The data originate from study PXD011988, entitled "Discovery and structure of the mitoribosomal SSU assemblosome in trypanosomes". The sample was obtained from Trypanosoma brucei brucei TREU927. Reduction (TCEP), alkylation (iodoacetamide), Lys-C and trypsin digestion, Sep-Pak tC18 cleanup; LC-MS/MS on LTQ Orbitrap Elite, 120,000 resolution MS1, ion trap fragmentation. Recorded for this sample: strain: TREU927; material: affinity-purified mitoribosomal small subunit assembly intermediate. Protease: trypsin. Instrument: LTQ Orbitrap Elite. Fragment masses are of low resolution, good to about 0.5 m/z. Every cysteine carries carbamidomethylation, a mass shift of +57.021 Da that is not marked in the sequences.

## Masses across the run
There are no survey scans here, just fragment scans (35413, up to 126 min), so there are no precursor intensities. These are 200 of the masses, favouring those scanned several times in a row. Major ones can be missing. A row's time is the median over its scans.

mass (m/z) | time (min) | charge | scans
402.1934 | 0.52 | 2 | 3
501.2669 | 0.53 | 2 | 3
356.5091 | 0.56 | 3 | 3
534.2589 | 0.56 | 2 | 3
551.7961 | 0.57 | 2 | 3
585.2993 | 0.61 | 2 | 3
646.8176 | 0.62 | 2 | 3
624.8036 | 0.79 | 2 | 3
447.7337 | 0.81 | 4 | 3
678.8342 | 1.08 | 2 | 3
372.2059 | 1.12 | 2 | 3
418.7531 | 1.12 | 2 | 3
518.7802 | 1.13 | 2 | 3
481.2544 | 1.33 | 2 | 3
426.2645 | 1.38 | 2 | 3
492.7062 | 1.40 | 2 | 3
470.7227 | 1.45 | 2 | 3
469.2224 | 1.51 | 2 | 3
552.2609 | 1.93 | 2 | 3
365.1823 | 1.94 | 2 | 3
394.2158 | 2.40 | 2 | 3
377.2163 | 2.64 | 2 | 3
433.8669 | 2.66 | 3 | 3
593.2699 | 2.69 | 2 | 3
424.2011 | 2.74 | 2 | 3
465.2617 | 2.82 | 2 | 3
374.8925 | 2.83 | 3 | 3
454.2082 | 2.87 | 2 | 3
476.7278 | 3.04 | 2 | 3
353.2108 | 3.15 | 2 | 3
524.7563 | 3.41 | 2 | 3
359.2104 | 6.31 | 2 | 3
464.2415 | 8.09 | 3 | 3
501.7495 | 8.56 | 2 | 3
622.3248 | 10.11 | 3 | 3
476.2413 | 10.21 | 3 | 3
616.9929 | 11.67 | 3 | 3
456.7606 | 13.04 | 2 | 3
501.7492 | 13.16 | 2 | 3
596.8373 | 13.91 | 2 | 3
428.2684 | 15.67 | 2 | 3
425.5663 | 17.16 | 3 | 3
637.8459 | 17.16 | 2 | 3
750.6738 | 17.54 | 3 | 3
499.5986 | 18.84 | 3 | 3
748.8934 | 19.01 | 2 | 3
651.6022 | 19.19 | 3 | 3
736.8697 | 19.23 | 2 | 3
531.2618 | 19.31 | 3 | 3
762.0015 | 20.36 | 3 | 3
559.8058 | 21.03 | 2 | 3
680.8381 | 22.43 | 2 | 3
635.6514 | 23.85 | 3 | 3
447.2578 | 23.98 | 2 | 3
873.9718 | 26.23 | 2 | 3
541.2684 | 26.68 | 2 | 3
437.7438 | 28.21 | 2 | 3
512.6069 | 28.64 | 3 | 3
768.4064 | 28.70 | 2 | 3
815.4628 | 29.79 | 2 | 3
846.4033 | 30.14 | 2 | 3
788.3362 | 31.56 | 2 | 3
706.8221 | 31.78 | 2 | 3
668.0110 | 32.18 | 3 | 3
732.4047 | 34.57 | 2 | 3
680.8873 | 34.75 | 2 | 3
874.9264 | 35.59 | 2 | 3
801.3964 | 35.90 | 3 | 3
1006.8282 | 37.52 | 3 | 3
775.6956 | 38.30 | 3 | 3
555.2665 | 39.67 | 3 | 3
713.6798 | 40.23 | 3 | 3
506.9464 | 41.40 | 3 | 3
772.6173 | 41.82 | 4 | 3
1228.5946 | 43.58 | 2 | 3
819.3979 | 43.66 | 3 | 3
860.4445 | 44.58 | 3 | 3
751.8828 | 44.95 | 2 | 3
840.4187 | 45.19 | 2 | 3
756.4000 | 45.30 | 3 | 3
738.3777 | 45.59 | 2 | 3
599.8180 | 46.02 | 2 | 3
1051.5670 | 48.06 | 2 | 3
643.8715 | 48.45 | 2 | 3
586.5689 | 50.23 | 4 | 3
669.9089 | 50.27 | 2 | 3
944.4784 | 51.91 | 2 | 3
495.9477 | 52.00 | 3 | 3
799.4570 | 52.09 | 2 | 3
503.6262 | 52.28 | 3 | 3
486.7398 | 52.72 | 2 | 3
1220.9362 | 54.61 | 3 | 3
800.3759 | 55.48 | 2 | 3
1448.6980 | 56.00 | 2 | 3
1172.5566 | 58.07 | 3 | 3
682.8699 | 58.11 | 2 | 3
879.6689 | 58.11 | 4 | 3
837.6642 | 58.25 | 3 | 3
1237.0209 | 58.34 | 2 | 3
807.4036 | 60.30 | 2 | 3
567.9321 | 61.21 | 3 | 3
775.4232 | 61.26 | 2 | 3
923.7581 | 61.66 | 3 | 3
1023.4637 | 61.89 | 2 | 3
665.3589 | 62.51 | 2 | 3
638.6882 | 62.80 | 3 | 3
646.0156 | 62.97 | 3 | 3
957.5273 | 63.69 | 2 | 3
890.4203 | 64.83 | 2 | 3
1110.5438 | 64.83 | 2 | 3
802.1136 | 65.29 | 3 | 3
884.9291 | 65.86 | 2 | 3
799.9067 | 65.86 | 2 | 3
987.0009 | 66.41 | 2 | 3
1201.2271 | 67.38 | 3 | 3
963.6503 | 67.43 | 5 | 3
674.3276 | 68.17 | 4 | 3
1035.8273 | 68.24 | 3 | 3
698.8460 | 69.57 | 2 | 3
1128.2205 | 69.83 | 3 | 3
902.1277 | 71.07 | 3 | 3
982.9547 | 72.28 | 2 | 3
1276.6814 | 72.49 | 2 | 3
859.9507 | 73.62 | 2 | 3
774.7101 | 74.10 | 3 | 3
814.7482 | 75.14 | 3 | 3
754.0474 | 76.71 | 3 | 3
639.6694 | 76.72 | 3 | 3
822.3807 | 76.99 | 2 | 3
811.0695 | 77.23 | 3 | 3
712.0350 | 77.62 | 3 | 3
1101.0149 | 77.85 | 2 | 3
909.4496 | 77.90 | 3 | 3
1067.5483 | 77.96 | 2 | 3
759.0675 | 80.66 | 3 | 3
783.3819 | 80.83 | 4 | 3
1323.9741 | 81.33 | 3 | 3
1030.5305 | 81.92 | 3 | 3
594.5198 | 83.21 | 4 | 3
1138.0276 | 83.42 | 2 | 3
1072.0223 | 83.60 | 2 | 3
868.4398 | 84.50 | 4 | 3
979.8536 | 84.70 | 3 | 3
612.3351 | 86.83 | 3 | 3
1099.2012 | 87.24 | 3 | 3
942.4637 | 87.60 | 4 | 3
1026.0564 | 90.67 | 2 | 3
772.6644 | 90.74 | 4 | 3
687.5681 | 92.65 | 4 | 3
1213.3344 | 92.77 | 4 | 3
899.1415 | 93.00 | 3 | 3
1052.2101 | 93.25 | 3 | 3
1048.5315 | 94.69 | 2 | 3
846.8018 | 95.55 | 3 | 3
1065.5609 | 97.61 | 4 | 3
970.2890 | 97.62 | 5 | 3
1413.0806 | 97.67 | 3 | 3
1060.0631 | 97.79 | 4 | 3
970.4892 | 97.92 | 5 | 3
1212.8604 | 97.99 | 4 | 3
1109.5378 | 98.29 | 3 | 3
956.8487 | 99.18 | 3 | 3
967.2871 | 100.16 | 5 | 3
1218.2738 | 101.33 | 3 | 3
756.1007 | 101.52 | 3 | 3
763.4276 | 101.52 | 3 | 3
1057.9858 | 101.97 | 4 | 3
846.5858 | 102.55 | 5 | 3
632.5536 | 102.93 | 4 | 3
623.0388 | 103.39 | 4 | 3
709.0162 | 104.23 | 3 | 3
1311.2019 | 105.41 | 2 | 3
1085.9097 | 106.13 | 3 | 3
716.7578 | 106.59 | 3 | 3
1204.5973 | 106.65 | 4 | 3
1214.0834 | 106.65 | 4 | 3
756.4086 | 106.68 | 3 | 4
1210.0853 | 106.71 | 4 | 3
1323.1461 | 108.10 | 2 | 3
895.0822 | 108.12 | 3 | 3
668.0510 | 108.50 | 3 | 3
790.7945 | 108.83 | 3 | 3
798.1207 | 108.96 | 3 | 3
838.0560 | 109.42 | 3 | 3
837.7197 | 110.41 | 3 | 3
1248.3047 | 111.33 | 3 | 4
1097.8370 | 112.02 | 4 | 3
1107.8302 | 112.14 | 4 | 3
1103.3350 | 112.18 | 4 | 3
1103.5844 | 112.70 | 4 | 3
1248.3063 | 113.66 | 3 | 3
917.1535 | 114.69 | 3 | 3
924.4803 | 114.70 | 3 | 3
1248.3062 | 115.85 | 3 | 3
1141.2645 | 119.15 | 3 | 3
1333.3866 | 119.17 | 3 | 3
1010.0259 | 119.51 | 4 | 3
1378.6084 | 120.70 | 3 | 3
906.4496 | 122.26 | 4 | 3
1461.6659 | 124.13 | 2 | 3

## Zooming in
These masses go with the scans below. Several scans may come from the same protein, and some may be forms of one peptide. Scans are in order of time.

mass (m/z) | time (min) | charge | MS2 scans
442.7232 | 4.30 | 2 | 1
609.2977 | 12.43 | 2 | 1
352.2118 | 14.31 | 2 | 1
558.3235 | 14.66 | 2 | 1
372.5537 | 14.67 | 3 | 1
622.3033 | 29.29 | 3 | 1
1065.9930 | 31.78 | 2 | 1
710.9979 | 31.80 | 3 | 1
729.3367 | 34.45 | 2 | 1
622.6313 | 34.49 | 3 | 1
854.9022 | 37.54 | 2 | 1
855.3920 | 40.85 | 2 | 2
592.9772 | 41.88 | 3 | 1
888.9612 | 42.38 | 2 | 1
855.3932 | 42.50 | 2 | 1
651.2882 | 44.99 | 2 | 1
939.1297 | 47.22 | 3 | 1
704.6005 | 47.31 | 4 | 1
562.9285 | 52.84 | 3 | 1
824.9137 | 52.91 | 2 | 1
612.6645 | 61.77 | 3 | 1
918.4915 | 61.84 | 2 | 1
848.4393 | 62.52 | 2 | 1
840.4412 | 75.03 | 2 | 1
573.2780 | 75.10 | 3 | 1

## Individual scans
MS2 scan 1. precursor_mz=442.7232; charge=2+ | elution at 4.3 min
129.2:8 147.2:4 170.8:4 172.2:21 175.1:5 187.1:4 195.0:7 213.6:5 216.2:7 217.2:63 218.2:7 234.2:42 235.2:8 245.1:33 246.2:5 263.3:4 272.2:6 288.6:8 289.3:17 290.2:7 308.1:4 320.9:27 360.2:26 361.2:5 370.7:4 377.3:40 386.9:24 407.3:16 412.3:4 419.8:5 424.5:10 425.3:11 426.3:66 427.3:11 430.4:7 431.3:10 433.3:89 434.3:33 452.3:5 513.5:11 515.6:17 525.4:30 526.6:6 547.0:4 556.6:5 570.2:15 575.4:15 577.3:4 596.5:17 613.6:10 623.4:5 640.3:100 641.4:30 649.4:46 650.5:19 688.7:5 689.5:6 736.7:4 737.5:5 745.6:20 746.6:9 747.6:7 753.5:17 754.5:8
Assignments: y1 at 175.1, a2 at 217.2, b2 at 245.1, y4^2 at 263.3, y2-NH3 at 272.2, y2 at 289.3, y5^2 at 320.9, b3 at 360.2, b3 isotope at 361.2, y6^2 at 377.3, y3 at 426.3, y3 isotope at 427.3, a4 at 431.3, p-H2O^2 at 433.3, y4 at 525.4, y4 isotope at 526.6, b5 at 596.5, y5-NH3 at 623.4, y5 at 640.3, y5 isotope at 641.4, y6 at 753.5, y6 isotope at 754.5
Suggested sequence: MLDVHNR (prob. 99%)

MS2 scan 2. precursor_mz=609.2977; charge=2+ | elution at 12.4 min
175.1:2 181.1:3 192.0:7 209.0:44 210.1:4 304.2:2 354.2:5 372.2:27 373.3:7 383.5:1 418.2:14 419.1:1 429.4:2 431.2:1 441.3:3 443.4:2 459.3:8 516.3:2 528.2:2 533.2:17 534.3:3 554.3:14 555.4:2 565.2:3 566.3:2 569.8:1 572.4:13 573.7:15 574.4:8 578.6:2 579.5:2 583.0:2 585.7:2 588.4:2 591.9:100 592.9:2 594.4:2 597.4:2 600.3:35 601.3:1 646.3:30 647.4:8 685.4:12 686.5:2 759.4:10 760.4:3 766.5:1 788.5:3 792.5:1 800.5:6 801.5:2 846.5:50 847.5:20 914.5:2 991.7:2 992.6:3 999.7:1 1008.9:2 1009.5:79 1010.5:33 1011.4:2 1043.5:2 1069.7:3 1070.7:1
Assignments: a2 at 181.1, b2 at 209.0, y2 at 304.2, b3-H2O at 354.2, b3 at 372.2, b3 isotope at 373.3, y3 at 418.2, y3 isotope at 419.1, b4-H2O at 441.3, b4 at 459.3, y4-NH3 at 516.3, y4 at 533.2, y4 isotope at 534.3, b5-H2O at 554.3, b5-H2O isotope at 555.4, b5 at 572.4, y9^2 at 573.7, p-H2O^2 at 600.3, y5 at 646.3, y5 isotope at 647.4, b6 at 685.4, b6 isotope at 686.5, y6 at 759.4, y6 isotope at 760.4, b7 at 800.5, b7 isotope at 801.5, y7 at 846.5, y7 isotope at 847.5, b8 at 914.5, y8-H2O at 991.7, y8-NH3 at 992.6, y8 at 1009.5, y8 isotope at 1010.5, b9 at 1043.5
Suggested sequence: AHYSLIDNER (prob. 99%)

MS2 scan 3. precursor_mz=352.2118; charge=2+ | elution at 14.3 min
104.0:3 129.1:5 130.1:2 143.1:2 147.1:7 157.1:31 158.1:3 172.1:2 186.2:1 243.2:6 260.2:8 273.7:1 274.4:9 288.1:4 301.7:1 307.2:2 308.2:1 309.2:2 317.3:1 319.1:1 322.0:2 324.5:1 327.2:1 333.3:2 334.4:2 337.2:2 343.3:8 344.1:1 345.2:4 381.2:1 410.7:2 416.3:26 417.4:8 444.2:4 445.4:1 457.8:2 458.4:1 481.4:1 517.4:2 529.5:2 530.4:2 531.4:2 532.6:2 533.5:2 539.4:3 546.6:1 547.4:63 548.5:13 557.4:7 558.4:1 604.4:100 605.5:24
Assignments: immonium M at 104.0, y1 at 147.1, b2 at 157.1, y2-NH3 at 243.2, y5^2 at 274.4, b3 at 288.1, p-H2O^2 at 343.3, b4 at 345.2, y4 at 416.3, y4 isotope at 417.4, b5 at 444.2, b5 isotope at 445.4, b6-H2O at 539.4, y5 at 547.4, y5 isotope at 548.5, b6 at 557.4, b6 isotope at 558.4, y6 at 604.4, y6 isotope at 605.5
Suggested sequence: VGMGVLK (prob. 99%)

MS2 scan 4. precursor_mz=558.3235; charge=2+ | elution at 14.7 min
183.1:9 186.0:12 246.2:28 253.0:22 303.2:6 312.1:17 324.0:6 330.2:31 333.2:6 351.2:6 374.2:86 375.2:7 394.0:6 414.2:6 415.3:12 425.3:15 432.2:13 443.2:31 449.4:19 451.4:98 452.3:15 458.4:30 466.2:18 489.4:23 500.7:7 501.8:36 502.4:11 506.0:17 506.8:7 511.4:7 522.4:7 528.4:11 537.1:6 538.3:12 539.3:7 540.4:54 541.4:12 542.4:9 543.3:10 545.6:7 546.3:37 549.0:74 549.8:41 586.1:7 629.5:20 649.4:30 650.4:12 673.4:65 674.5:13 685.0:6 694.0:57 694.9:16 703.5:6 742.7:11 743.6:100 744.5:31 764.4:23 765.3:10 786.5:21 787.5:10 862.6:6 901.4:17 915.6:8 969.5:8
Assignments: b2-H2O at 183.1, y2 at 303.2, b3-H2O at 312.1, b3 at 330.2, y3 at 374.2, y3 isotope at 375.2, y7^2 at 394.0, a4 at 415.3, b4-H2O at 425.3, b4 at 443.2, y8-H2O^2 at 449.4, y8^2 at 458.4, y4 at 489.4, y9^2 at 501.8, b5-H2O at 538.3, y5-NH3 at 543.3, p-H2O^2 at 549.0, y6 at 673.4, y6 isotope at 674.5, y7 at 786.5, y7 isotope at 787.5, y8 at 915.6, b9 at 969.5
Suggested sequence: LSELLADARK (prob. 99%)

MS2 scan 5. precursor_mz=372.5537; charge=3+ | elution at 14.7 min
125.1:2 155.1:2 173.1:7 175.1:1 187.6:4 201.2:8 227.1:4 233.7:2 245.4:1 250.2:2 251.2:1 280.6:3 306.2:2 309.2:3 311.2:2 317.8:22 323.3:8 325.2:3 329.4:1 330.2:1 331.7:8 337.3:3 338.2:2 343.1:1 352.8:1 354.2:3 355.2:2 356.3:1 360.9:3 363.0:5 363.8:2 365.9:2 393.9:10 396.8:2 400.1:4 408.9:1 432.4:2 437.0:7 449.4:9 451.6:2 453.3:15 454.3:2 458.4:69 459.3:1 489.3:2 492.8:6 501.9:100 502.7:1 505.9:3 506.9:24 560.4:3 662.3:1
The same neutral mass as scan 4, in a different charge state and at about the same time. The peaks in common include scan 4's y4, y7^2, y8^2 and y9^2.
Assignments: a2 at 173.1, b2 at 201.2, y5^2 at 280.6, y6^2 at 337.3, y7^2 at 393.9, y8-H2O^2 at 449.4, y8^2 at 458.4, y4 at 489.3, y9^2 at 501.9, y5 at 560.4
Suggested sequence: LSELLADARK (prob. 99%)

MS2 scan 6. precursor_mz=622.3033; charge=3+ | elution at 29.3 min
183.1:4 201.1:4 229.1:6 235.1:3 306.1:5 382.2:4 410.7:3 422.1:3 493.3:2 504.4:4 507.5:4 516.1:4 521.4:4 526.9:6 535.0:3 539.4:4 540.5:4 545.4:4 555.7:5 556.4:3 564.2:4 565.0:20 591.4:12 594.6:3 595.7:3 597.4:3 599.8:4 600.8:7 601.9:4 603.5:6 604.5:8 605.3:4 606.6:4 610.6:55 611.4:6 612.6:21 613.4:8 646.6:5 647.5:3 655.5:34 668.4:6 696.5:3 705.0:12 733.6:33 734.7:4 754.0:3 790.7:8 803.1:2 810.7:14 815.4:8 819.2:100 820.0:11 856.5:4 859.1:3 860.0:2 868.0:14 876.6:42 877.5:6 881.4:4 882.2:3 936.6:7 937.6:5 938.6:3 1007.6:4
Assignments: a2 at 201.1, b2 at 229.1, b4-H2O at 382.2, y9^2 at 591.4, y10^2 at 655.5, y11^2 at 705.0, y12^2 at 733.6, y13^2 at 790.7, y14^2 at 819.2, y15^2 at 876.6
Suggested sequence: LDGNGVQFVDMQTERR (prob. 99%)

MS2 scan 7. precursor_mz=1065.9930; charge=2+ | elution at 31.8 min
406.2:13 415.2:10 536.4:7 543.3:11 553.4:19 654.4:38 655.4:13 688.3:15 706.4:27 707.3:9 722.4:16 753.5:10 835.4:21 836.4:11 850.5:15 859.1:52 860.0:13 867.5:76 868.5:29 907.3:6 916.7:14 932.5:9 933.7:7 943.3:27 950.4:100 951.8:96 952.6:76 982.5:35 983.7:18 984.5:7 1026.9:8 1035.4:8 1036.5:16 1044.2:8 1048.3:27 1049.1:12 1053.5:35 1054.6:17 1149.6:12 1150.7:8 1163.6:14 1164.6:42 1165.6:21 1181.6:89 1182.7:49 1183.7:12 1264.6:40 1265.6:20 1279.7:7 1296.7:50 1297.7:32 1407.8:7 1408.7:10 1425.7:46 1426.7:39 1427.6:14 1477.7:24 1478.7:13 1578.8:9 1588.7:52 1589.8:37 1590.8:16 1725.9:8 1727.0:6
Assignments: y4 at 406.2, b4 at 415.2, y5-NH3 at 536.4, b5 at 543.3, y5 at 553.4, y6 at 654.4, y6 isotope at 655.4, b6-H2O at 688.3, b6 at 706.4, b6 isotope at 707.3, y7 at 753.5, b7 at 835.4, b7 isotope at 836.4, y8-NH3 at 850.5, y15^2 at 859.1, y8 at 867.5, y8 isotope at 868.5, y16^2 at 916.7, b8-H2O at 932.5, b8 at 950.4, y9 at 982.5, y9 isotope at 983.7, y10-NH3 at 1036.5, y10 at 1053.5, y10 isotope at 1054.6, b10 at 1149.6, b10 isotope at 1150.7, y11-H2O at 1163.6, y11-NH3 at 1164.6, y11-NH3 isotope at 1165.6, y11 at 1181.6, y11 isotope at 1182.7, b11 at 1264.6, b11 isotope at 1265.6, y12-NH3 at 1279.7, y12 at 1296.7, y12 isotope at 1297.7, y13-H2O at 1407.8, y13-NH3 at 1408.7, y13 at 1425.7, y13 isotope at 1426.7, b13 at 1477.7, b13 isotope at 1478.7, b14 at 1578.8, y14 at 1588.7, y14 isotope at 1589.8, b15 at 1725.9, b15 isotope at 1727.0
Suggested sequence: LDADKYEDQADNVTFGTTK (prob. 99%)

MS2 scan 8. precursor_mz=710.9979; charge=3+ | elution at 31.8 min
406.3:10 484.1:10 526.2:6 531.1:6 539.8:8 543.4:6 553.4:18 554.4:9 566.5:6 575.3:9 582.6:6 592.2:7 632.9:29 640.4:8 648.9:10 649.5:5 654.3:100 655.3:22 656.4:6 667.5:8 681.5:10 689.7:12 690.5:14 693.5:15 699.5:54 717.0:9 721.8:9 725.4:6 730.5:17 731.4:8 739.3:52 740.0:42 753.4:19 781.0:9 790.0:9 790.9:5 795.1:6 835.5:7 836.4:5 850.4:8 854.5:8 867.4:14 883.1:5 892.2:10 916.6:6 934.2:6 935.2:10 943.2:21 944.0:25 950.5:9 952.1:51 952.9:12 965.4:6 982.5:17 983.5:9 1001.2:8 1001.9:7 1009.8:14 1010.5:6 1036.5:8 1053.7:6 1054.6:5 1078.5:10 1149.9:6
Same neutral mass as scan 7, in a different charge state and at about the same time. Shared peaks include that scan's b8, y4, y5, y6, y7, y8, y9 and y16^2.
Assignments: y4 at 406.3, b5-NH3 at 526.2, b9^2 at 539.8, b5 at 543.4, y5 at 553.4, y5 isotope at 554.4, b10^2 at 575.3, b11^2 at 632.9, y12^2 at 648.9, y6 at 654.3, y6 isotope at 655.3, b12^2 at 689.7, b13-H2O^2 at 730.5, b13^2 at 739.3, y7 at 753.4, b14-H2O^2 at 781.0, b14^2 at 790.0, y14^2 at 795.1, b7 at 835.5, y8 at 867.4, b16^2 at 892.2, y16^2 at 916.6, b8 at 950.5, y17^2 at 952.1, y9-NH3 at 965.4, y9 at 982.5, y9 isotope at 983.5, y18^2 at 1009.8, y10-NH3 at 1036.5, b9 at 1078.5
Suggested sequence: LDADKYEDQADNVTFGTTK (prob. 99%)

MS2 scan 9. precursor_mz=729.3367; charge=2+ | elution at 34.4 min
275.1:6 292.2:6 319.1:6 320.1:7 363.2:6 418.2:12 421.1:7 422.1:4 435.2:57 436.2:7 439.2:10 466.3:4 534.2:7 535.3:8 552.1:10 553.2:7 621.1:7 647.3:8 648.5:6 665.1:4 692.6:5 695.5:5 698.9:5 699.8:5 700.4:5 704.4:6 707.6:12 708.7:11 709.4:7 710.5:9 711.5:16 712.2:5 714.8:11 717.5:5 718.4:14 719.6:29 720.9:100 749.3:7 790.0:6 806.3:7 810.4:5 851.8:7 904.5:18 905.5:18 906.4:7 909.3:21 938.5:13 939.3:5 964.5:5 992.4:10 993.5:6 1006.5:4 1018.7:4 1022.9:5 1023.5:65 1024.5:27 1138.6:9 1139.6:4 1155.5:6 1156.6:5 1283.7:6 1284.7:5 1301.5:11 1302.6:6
Assignments: a2 at 292.2, b2 at 320.1, b3-NH3 at 418.2, b3 at 435.2, b3 isotope at 436.2, y3 at 466.3, b5 at 749.3, b6 at 806.3, a7 at 964.5, b7 at 992.4, b7 isotope at 993.5, y7-NH3 at 1006.5, y7 at 1023.5, y7 isotope at 1024.5, y8 at 1138.6, y8 isotope at 1139.6, b8 at 1155.5, b8 isotope at 1156.6, y9 at 1301.5, y9 isotope at 1302.6
Suggested sequence: RYDWQGWYQR (prob. 99%)

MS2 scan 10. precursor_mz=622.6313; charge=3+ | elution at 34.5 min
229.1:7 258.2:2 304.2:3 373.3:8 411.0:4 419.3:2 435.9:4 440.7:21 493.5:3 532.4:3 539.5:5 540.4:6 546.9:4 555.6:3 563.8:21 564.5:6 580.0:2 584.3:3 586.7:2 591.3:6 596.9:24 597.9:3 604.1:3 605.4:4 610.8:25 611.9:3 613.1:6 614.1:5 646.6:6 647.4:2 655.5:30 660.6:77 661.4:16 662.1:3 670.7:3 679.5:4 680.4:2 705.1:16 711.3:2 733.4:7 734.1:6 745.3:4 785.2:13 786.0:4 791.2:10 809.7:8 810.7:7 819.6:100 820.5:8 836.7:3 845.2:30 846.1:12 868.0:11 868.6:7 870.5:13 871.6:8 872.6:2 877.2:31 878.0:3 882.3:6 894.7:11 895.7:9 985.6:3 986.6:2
Relative to scan 6, the neutral mass is about 0.98 Da heavier. The peaks in common include scan 6's b2, y9^2, y10^2, y11^2, y12^2 and y14^2.
Assignments: b2 at 229.1, a3 at 258.2, a4 at 373.3, y9^2 at 591.3, y10^2 at 655.5, y11^2 at 705.1, y12^2 at 733.4, y13^2 at 791.2, y14^2 at 819.6, y15-H2O^2 at 868.0, y15^2 at 877.2
Suggested sequence: LDGN[Deamidated]GVQFVDMQTERR (prob. 95%)

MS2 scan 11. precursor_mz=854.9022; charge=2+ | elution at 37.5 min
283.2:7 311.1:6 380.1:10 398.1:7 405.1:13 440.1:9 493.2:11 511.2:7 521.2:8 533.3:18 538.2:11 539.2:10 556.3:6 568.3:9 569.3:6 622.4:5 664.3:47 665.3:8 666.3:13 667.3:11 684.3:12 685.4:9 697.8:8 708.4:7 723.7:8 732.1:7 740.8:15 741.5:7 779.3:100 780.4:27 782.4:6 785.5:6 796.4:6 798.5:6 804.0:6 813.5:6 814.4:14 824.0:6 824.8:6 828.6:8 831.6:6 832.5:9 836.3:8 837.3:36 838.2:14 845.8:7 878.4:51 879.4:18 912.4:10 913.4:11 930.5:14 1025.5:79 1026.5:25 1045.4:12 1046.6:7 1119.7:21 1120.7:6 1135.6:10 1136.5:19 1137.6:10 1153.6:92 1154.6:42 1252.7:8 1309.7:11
Assignments: y3 at 405.1, b5-NH3 at 440.1, y4 at 533.3, b6-H2O at 538.2, b6 at 556.3, y9-H2O^2 at 568.3, y5 at 664.3, y5 isotope at 665.3, b7-H2O at 666.3, b7 at 684.3, y13^2 at 740.8, y6 at 779.3, y6 isotope at 780.4, y14^2 at 798.5, b8-H2O at 813.5, b8-NH3 at 814.4, b8 at 831.6, p-H2O^2 at 845.8, y7 at 878.4, y7 isotope at 879.4, b9-H2O at 912.4, b9-NH3 at 913.4, b9 at 930.5, y8 at 1025.5, y8 isotope at 1026.5, b10 at 1045.4, b10 isotope at 1046.6, y9-H2O at 1135.6, y9-NH3 at 1136.5, y9-NH3 isotope at 1137.6, y9 at 1153.6, y9 isotope at 1154.6, y10 at 1252.7, y11 at 1309.7
Suggested sequence: LDGNGVQFVDMQTER (prob. 99%)

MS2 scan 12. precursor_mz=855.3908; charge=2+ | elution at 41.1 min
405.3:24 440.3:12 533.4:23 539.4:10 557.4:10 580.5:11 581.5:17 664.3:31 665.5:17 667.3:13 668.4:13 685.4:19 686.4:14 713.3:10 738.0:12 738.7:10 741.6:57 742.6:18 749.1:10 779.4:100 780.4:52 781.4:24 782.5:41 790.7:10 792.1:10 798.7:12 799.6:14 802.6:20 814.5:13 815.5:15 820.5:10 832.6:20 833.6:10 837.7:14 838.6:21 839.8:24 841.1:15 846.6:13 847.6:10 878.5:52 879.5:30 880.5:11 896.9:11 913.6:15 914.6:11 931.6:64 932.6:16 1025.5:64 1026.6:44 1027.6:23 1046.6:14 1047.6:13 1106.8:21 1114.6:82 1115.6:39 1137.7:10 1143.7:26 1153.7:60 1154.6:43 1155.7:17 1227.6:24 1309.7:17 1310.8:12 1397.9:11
Relative to scan 11, this peptide measures about 0.98 Da heavier. Recurring here: that scan's y3, y4, y5, y6, y7, y8, y9 and y11.
Assignments: y3 at 405.3, b5-H2O at 440.3, y4 at 533.4, b6-H2O at 539.4, b6 at 557.4, y5 at 664.3, y5 isotope at 665.5, b7-H2O at 667.3, b7-NH3 at 668.4, b7 at 685.4, y13^2 at 741.6, y6 at 779.4, y6 isotope at 780.4, b8-H2O at 814.5, b8-NH3 at 815.5, b8 at 832.6, b8 isotope at 833.6, p-H2O^2 at 846.6, y7 at 878.5, y7 isotope at 879.5, b9-H2O at 913.6, b9-H2O isotope at 914.6, b9 at 931.6, b9 isotope at 932.6, y8 at 1025.5, y8 isotope at 1026.6, b10 at 1046.6, y9 at 1153.7, y9 isotope at 1154.6, y11 at 1309.7, y11 isotope at 1310.8
Suggested sequence: LDGN[Deamidated]GVQFVDMQTER (prob. 90%)

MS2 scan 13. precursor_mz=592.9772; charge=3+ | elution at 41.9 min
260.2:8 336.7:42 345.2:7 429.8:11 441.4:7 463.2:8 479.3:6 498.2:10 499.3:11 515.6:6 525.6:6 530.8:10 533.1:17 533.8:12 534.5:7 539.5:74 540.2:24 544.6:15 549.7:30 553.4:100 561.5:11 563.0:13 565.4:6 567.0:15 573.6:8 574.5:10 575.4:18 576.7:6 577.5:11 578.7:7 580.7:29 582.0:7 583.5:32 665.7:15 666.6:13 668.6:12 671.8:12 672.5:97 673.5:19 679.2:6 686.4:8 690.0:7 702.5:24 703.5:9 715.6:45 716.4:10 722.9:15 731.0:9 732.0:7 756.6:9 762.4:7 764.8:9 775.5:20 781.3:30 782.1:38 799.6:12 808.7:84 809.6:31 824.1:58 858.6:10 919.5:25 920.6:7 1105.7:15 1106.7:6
Assignments: y2 at 260.2, y6^2 at 336.7, y7^2 at 429.8, b4 at 441.4, b5 at 498.2, b9^2 at 553.4, y9-H2O^2 at 567.0, y5 at 575.4, y6 at 672.5, y6 isotope at 673.5, b7 at 756.6, y7 at 858.6, b8 at 919.5, b8 isotope at 920.6, b9 at 1105.7, b9 isotope at 1106.7
Suggested sequence: KAQLGEEYWPSVELK (prob. 99%)

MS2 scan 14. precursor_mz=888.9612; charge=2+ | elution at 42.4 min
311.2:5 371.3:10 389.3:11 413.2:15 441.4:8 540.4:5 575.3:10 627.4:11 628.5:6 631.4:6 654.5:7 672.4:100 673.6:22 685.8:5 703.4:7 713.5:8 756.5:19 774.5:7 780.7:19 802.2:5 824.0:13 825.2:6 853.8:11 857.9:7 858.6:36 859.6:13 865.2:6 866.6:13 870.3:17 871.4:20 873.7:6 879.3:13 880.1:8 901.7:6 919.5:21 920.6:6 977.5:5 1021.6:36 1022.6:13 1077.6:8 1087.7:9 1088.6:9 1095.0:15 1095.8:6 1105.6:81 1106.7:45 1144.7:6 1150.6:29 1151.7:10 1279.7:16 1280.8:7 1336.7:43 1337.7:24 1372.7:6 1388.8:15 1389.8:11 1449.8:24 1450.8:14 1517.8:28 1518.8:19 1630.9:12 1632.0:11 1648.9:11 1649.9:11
The same neutral mass as scan 13, in a different charge state. Shared peaks include that scan's b4, b7, b8, b9, y5, y6 and y7.
Assignments: b3-NH3 at 311.2, y3-H2O at 371.3, y3 at 389.3, b4 at 441.4, y5 at 575.3, b6 at 627.4, b6 isotope at 628.5, y10-H2O^2 at 631.4, y6-H2O at 654.5, y6 at 672.4, y6 isotope at 673.6, b7 at 756.5, y13-H2O^2 at 780.7, y7 at 858.6, y7 isotope at 859.6, b8 at 919.5, b8 isotope at 920.6, y8 at 1021.6, y8 isotope at 1022.6, a9 at 1077.6, b9-NH3 at 1088.6, b9 at 1105.6, b9 isotope at 1106.7, y9 at 1150.6, y9 isotope at 1151.7, y10 at 1279.7, y10 isotope at 1280.8, y11 at 1336.7, y11 isotope at 1337.7, b12 at 1388.8, b12 isotope at 1389.8, y12 at 1449.8, y12 isotope at 1450.8, b13 at 1517.8, b13 isotope at 1518.8, b14 at 1630.9, b14 isotope at 1632.0, y14 at 1648.9, y14 isotope at 1649.9
Suggested sequence: KAQLGEEYWPSVELK (prob. 99%)

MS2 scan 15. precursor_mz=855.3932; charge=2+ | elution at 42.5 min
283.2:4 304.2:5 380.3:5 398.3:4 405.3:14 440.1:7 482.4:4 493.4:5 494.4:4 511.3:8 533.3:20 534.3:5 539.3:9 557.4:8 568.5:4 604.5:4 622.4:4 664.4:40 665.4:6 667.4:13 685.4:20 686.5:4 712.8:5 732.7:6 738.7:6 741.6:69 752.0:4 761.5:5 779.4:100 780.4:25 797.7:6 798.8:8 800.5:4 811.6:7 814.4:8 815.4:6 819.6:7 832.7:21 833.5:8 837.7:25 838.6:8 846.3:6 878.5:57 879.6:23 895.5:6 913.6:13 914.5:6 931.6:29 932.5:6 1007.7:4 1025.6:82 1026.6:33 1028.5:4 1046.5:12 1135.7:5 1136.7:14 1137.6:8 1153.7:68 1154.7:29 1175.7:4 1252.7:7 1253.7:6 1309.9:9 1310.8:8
The same precursor as scan 12. Recurring here: that scan's y4, y5, y6, y7, y8, y9, y11 and y13^2.
Assignments: y2 at 304.2, y3 at 405.3, y4 at 533.3, y4 isotope at 534.3, b6-H2O at 539.3, b6 at 557.4, y5 at 664.4, y5 isotope at 665.4, b7-H2O at 667.4, b7 at 685.4, b7 isotope at 686.5, y13^2 at 741.6, y6-H2O at 761.5, y6 at 779.4, y6 isotope at 780.4, y7 at 878.5, y7 isotope at 879.6, b9-H2O at 913.6, b9 at 931.6, b9 isotope at 932.5, y8-H2O at 1007.7, y8 at 1025.6, y8 isotope at 1026.6, b10 at 1046.5, y9-H2O at 1135.7, y9-NH3 at 1136.7, y9-NH3 isotope at 1137.6, y9 at 1153.7, y9 isotope at 1154.7, y10 at 1252.7, y10 isotope at 1253.7, y11 at 1309.9, y11 isotope at 1310.8
Suggested sequence: LDGN[Deamidated]GVQFVDMQTER (prob. 95%)

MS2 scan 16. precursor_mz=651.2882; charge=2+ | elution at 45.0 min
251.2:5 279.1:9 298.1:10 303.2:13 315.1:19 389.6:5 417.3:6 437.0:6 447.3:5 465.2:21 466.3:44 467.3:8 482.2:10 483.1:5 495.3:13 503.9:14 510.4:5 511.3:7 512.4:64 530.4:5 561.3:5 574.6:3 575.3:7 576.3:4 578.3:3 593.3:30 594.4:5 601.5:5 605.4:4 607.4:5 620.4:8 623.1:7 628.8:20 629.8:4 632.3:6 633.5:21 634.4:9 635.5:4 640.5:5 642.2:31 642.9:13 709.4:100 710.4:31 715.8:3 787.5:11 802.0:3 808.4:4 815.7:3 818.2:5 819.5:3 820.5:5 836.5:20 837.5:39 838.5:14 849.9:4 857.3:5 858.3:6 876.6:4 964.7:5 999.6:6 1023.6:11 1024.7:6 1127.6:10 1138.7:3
Relative to scan 9, this peptide measures about 156.10 Da lighter. Recurring here: scan 9's y3 and y7. Moved by the same mass: that scan's b3 to 279.1 (b2 here), b5 to 593.3 (b4 here), b8 to 999.6 (b7 here).
Assignments: a2 at 251.2, b2 at 279.1, y2 at 303.2, b3-H2O at 447.3, b3 at 465.2, y3 at 466.3, y3 isotope at 467.3, y7^2 at 512.4, b4-H2O at 575.3, b4 at 593.3, b4 isotope at 594.4, b5-H2O at 632.3, p-H2O^2 at 642.2, y5 at 709.4, y5 isotope at 710.4, a6 at 808.4, y6-NH3 at 820.5, y6 at 837.5, y6 isotope at 838.5, b7 at 999.6, y7 at 1023.6, y7 isotope at 1024.7, b8 at 1127.6
Suggested sequence: YDWQGWYQR (prob. 99%)

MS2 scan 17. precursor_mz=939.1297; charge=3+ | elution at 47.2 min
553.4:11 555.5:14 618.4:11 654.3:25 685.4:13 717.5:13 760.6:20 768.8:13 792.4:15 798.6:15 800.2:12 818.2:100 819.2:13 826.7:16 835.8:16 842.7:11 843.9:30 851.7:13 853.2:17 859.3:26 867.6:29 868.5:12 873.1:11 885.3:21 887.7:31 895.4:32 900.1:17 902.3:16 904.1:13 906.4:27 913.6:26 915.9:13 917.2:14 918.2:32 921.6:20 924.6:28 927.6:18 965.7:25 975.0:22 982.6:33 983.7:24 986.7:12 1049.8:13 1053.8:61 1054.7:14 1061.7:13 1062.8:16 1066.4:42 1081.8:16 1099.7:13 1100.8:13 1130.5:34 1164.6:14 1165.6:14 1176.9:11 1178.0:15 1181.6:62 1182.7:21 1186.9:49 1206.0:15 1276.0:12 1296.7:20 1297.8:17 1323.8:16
Relative to scan 8, this peptide measures about 684.40 Da heavier. Shared peaks include scan 8's y5, y6, y8 and y9. Moved by the same mass, divided by the ion's charge: scan 8's b11^2 to 975.0 (b18^2 here), b13^2 to 1081.8 (b20^2 here).
Assignments: y5 at 553.4, y6 at 654.3, b7 at 685.4, b14^2 at 760.6, b8 at 798.6, b15^2 at 818.2, y15^2 at 859.3, y8 at 867.6, y8 isotope at 868.5, b9 at 913.6, b18^2 at 975.0, y9 at 982.6, y9 isotope at 983.7, y10 at 1053.8, y10 isotope at 1054.7, y19^2 at 1066.4, b20^2 at 1081.8, b11 at 1099.7, y20^2 at 1130.5, y11 at 1181.6, y11 isotope at 1182.7, y21^2 at 1186.9, b22^2 at 1206.0, y12 at 1296.7, y12 isotope at 1297.8
Suggested sequence: VGMGVLKLDADKYEDQADNVTFGTTK (prob. 99%)

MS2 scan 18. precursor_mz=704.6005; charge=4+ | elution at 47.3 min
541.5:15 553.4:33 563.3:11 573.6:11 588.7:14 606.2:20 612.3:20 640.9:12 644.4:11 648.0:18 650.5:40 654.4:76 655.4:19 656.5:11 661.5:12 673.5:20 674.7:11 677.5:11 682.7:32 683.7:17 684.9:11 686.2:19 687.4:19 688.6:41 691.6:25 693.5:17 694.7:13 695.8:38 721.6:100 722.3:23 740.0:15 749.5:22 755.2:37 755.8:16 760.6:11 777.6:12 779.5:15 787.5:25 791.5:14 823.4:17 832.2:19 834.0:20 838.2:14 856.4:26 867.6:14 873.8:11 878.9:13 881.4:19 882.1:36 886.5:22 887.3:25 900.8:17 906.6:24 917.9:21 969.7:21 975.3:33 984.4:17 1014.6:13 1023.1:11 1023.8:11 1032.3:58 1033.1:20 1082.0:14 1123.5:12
The same neutral mass as scan 17, in a different charge state and at about the same time. The peaks in common include scan 17's b14^2, b18^2, y5, y6 and y8.
Assignments: y5 at 553.4, b18^3 at 650.5, y6 at 654.4, y6 isotope at 655.4, b19^3 at 688.6, b13^2 at 695.8, b20^3 at 721.6, b21^3 at 755.2, b14^2 at 760.6, y8 at 867.6, b16^2 at 882.1, b18^2 at 975.3, b19^2 at 1032.3
Suggested sequence: VGMGVLKLDADKYEDQADNVTFGTTK (prob. 99%)

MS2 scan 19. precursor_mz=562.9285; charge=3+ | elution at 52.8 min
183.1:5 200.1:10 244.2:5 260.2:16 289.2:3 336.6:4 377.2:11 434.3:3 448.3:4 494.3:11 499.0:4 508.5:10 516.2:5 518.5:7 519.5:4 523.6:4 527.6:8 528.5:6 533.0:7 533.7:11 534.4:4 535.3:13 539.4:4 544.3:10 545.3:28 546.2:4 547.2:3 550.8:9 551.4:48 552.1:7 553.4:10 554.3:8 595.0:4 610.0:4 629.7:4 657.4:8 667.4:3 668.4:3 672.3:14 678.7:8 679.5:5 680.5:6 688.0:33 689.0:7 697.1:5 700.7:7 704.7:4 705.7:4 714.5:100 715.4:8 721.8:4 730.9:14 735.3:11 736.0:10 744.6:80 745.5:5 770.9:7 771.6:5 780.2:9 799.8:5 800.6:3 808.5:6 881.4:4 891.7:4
Relative to scan 13, the neutral mass is about 90.15 Da lighter. The peaks in common include scan 13's y2 and y6. Moved by the same mass, divided by the ion's charge: that scan's b9^2 to 508.5 (b8^2 here).
Assignments: b2-NH3 at 183.1, b2 at 200.1, y2 at 260.2, b8^2 at 508.5, y9^2 at 595.0, y6 at 672.3, y11^2 at 688.0, b12^2 at 714.5, y12-H2O^2 at 735.3, y12^2 at 744.6, y13^2 at 808.5
Suggested sequence: AQLGEEYWPSVELK + a calcium ion in place of two protons (+37.947 Da) (site open) (prob. 90%)

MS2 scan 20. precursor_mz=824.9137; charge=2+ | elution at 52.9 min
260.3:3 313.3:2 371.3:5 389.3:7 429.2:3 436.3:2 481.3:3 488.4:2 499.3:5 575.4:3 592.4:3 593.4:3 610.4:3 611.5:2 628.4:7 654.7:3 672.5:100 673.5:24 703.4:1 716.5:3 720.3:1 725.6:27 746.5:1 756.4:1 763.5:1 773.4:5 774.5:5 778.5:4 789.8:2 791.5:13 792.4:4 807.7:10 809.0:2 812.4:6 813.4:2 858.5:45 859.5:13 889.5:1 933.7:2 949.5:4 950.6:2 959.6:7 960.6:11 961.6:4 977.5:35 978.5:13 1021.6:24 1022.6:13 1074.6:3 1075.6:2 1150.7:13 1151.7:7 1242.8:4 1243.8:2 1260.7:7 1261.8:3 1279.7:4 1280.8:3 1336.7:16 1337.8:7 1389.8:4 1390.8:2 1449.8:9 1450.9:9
Against scan 19, this peptide measures about 37.95 Da lighter. Shared peaks include that scan's y2 and y6. Shifted by that mass, divided by the ion's charge: that scan's y12^2 to 725.6.
Assignments: y2 at 260.3, b3 at 313.3, y3-H2O at 371.3, y3 at 389.3, b5-H2O at 481.3, y4 at 488.4, b5 at 499.3, y5 at 575.4, b6-H2O at 610.4, b6 at 628.4, y6 at 672.5, y6 isotope at 673.5, y12-H2O^2 at 716.5, y12^2 at 725.6, b7-H2O at 773.4, b7-NH3 at 774.5, b7 at 791.5, b7 isotope at 792.4, y7 at 858.5, y7 isotope at 859.5, a8 at 949.5, b8-H2O at 959.6, b8-NH3 at 960.6, b8-NH3 isotope at 961.6, b8 at 977.5, b8 isotope at 978.5, y8 at 1021.6, y8 isotope at 1022.6, b9 at 1074.6, b9 isotope at 1075.6, y9 at 1150.7, y9 isotope at 1151.7, b11 at 1260.7, y10 at 1279.7, y10 isotope at 1280.8, y11 at 1336.7, y11 isotope at 1337.8, b12 at 1389.8, b12 isotope at 1390.8, y12 at 1449.8, y12 isotope at 1450.9
Suggested sequence: AQLGEEYWPSVELK (prob. 99%)

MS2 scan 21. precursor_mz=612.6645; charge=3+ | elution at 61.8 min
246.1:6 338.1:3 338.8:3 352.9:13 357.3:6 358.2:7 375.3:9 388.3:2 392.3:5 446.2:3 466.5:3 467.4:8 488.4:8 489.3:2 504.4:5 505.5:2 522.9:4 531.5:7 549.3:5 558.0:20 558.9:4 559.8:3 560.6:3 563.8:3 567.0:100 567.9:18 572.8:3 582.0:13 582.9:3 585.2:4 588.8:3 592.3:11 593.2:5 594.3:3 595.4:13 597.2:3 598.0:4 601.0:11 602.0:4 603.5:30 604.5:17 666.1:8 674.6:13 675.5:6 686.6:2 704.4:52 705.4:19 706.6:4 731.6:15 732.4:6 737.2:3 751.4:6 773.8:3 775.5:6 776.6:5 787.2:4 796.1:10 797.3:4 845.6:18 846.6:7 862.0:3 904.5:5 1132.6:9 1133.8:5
Assignments: y2 at 246.1, b6^2 at 352.9, y3 at 375.3, y4 at 488.4, y4 isotope at 489.3, b4 at 504.4, b4 isotope at 505.5, b9^2 at 531.5, y9-H2O^2 at 558.0, y9^2 at 567.0, b10^2 at 582.0, b5 at 603.5, b11-H2O^2 at 666.1, y5 at 674.6, y5 isotope at 675.5, b6-H2O at 686.6, b6 at 704.4, b6 isotope at 705.4, b12^2 or y12-H2O^2 at 731.6, y6 at 775.5, b13^2 at 796.1, b14^2 at 845.6, y7 at 904.5, y9 at 1132.6, y9 isotope at 1133.8
Suggested sequence: RSLFVTPMETWLEVK (prob. 99%)

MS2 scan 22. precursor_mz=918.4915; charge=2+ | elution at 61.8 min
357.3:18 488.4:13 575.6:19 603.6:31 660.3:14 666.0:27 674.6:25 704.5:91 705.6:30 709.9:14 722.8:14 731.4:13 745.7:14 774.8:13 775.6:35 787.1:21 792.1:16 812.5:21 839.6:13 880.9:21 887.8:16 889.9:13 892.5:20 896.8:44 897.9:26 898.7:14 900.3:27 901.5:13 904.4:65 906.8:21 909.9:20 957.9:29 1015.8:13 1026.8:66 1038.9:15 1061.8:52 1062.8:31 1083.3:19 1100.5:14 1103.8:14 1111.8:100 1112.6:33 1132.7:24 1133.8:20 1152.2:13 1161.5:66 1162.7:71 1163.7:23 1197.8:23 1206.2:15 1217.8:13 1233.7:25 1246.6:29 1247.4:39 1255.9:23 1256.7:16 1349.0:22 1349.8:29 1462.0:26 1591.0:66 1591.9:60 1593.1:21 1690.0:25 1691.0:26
The same neutral mass as scan 21, in a different charge state and at about the same time. Recurring here: scan 21's b5, b6, y4, y5, y6 and y9.
Assignments: b3 at 357.3, y4 at 488.4, a5 at 575.6, b5 at 603.6, y5 at 674.6, b6 at 704.5, b6 isotope at 705.6, y6 at 775.6, p-H2O^2 at 909.9, b9 at 1061.8, b9 isotope at 1062.8, y9 at 1132.7, y9 isotope at 1133.8, b10 at 1162.7, b10 isotope at 1163.7, y10 at 1233.7, b11 at 1349.0, b12 at 1462.0, b13 at 1591.0, b13 isotope at 1591.9, b14 at 1690.0, b14 isotope at 1691.0
Suggested sequence: RSLFVTPMETWLEVK (prob. 99%)

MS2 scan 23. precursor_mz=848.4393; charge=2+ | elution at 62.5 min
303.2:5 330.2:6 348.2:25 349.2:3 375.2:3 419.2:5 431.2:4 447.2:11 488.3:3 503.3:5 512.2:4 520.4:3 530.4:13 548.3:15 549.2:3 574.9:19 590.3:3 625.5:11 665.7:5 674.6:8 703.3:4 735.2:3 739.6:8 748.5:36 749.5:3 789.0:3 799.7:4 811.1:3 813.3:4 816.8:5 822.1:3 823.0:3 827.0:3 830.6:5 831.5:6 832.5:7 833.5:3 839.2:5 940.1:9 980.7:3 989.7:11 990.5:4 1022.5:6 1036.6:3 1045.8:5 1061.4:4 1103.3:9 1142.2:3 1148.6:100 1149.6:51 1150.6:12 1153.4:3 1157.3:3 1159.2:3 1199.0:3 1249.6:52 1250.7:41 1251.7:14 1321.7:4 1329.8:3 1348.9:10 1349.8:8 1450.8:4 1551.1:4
Compared with scan 22, the neutral mass is about 140.10 Da lighter. Shared peaks include scan 22's y4. Shifted by that mass: scan 22's b10 to 1022.5 (b9 here), b12 to 1321.7 (b11 here), b13 to 1450.8 (b12 here).
Assignments: b3-H2O at 330.2, b3 at 348.2, y3 at 375.2, a4 at 419.2, b4 at 447.2, y4 at 488.3, a5 at 520.4, b5-H2O at 530.4, b5 at 548.3, b5 isotope at 549.2, y9^2 at 574.9, y10^2 at 625.5, y11^2 or y5 at 674.6, y12-H2O^2 at 739.6, y12^2 at 748.5, b9 at 1022.5, y9 at 1148.6, y9 isotope at 1149.6, y10 at 1249.6, y10 isotope at 1250.7, b11 at 1321.7, y11 at 1348.9, y11 isotope at 1349.8, b12 at 1450.8
Suggested sequence: SLFVTPM[Oxidation]ETWLEVK (prob. 99%)

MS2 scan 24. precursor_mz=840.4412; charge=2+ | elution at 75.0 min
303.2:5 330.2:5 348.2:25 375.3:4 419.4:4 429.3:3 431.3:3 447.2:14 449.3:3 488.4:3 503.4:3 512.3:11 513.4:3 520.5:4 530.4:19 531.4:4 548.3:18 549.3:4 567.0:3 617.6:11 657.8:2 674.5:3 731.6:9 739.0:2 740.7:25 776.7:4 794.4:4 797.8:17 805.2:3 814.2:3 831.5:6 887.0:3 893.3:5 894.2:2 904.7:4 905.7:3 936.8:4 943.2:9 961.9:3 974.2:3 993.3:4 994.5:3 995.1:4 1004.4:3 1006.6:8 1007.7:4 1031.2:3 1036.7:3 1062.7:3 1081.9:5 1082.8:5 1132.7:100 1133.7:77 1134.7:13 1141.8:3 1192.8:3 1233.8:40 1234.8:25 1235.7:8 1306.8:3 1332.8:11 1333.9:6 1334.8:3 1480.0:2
Relative to scan 23, the neutral mass is about 16.00 Da lighter. Recurring here: scan 23's b3, b4, b5, y3 and y4. Moved by the same mass, divided by the ion's charge: that scan's b9 to 1006.6, y9 to 1132.7, y9^2 to 567.0, y10 to 1233.8, y10^2 to 617.6.
Assignments: b3 at 348.2, y3 at 375.3, a4 at 419.4, b4-H2O at 429.3, b4 at 447.2, y4 at 488.4, a5 at 520.5, b5-H2O at 530.4, b5 at 548.3, b5 isotope at 549.3, y9^2 at 567.0, y10^2 at 617.6, y5 at 674.5, y12-H2O^2 at 731.6, y12^2 at 740.7, p-H2O^2 at 831.5, b9 at 1006.6, b9 isotope at 1007.7, y9 at 1132.7, y9 isotope at 1133.7, y10 at 1233.8, y10 isotope at 1234.8, y11 at 1332.8, y11 isotope at 1333.9, y12 at 1480.0
Suggested sequence: SLFVTPMETWLEVK (prob. 99%)

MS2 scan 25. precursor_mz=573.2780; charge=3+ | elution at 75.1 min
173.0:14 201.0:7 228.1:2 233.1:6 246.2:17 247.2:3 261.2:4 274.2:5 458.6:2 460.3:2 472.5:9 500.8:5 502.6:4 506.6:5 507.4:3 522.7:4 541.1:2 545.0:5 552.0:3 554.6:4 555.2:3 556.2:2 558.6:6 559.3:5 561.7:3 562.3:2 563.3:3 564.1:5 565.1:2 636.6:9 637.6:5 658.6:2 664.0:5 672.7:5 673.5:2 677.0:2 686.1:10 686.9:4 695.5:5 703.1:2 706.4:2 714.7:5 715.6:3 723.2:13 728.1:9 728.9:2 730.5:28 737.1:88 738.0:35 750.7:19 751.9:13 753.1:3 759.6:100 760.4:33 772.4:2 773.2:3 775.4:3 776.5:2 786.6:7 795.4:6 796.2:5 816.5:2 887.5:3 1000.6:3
Assignments: a2 at 173.0, b2 at 201.0, y2 at 246.2, b8^2 at 472.5, y10^2 at 636.6, y11^2 at 686.1, b12-H2O^2 at 728.1, b12^2 at 737.1, y12-H2O^2 or y12-NH3^2 at 750.7, y12^2 at 759.6, y6 at 775.4
Suggested sequence: SLFVTPMETWLEVK and a calcium ion in place of two protons (+37.947 Da), position not fixed by the fragments (prob. 40%)

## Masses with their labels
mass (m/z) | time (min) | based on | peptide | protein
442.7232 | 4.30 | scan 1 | MLDVHNR | Uncharacterized protein (Q387C7)
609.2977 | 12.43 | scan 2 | AHYSLIDNER | Uncharacterized protein (Q387C7)
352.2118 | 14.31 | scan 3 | VGMGVLK | Uncharacterized protein (Q387C7)
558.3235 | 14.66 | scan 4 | LSELLADARK | Uncharacterized protein (Q387C7)
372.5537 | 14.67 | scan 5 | LSELLADARK | Uncharacterized protein (Q387C7)
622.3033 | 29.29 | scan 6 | LDGNGVQFVDMQTERR | Uncharacterized protein (Q387C7)
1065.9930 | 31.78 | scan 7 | LDADKYEDQADNVTFGTTK | Uncharacterized protein (Q387C7)
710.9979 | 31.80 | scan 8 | LDADKYEDQADNVTFGTTK | Uncharacterized protein (Q387C7)
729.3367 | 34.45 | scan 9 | RYDWQGWYQR | Uncharacterized protein (Q387C7)
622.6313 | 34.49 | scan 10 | LDGN[Deamidated]GVQFVDMQTERR | Uncharacterized protein (Q387C7)
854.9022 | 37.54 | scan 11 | LDGNGVQFVDMQTER | Uncharacterized protein (Q387C7)
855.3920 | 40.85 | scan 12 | LDGN[Deamidated]GVQFVDMQTER | Uncharacterized protein (Q387C7)
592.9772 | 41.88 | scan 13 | KAQLGEEYWPSVELK | Uncharacterized protein (Q387C7)
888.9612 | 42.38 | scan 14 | KAQLGEEYWPSVELK | Uncharacterized protein (Q387C7)
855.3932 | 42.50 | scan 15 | LDGN[Deamidated]GVQFVDMQTER | Uncharacterized protein (Q387C7)
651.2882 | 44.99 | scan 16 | YDWQGWYQR | Uncharacterized protein (Q387C7)
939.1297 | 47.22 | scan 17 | VGMGVLKLDADKYEDQADNVTFGTTK | Uncharacterized protein (Q387C7)
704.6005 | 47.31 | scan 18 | VGMGVLKLDADKYEDQADNVTFGTTK | Uncharacterized protein (Q387C7)
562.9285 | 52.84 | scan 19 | AQLGEEYWPSVELK and a calcium ion in place of two protons (+37.947 Da), position not fixed by the fragments | Uncharacterized protein (Q387C7)
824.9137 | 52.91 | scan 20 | AQLGEEYWPSVELK | Uncharacterized protein (Q387C7)
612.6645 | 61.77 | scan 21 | RSLFVTPMETWLEVK | Uncharacterized protein (Q387C7)
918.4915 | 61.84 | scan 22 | RSLFVTPMETWLEVK | Uncharacterized protein (Q387C7)
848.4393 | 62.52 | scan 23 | SLFVTPM[Oxidation]ETWLEVK | Uncharacterized protein (Q387C7)
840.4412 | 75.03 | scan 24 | SLFVTPMETWLEVK | Uncharacterized protein (Q387C7)
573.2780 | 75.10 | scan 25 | SLFVTPMETWLEVK and a calcium ion in place of two protons (+37.947 Da), position not fixed by the fragments (only a guess) | Uncharacterized protein (Q387C7), if the peptide is right

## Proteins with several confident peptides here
- Scans 1, 2, 3, 4, 5, 6, 7, 8, 9, 10, 11, 12, 13, 14, 15, 16, 17, 18, 19, 20, 21, 22, 23 and 24: 14 peptides of Uncharacterized protein (Tb11.47.0024, Q387C7). These scans cover residues 687-703, 717-732, 741-790, 800-809 and 827-841 of its 874 residues. Scan 25 may belong here too.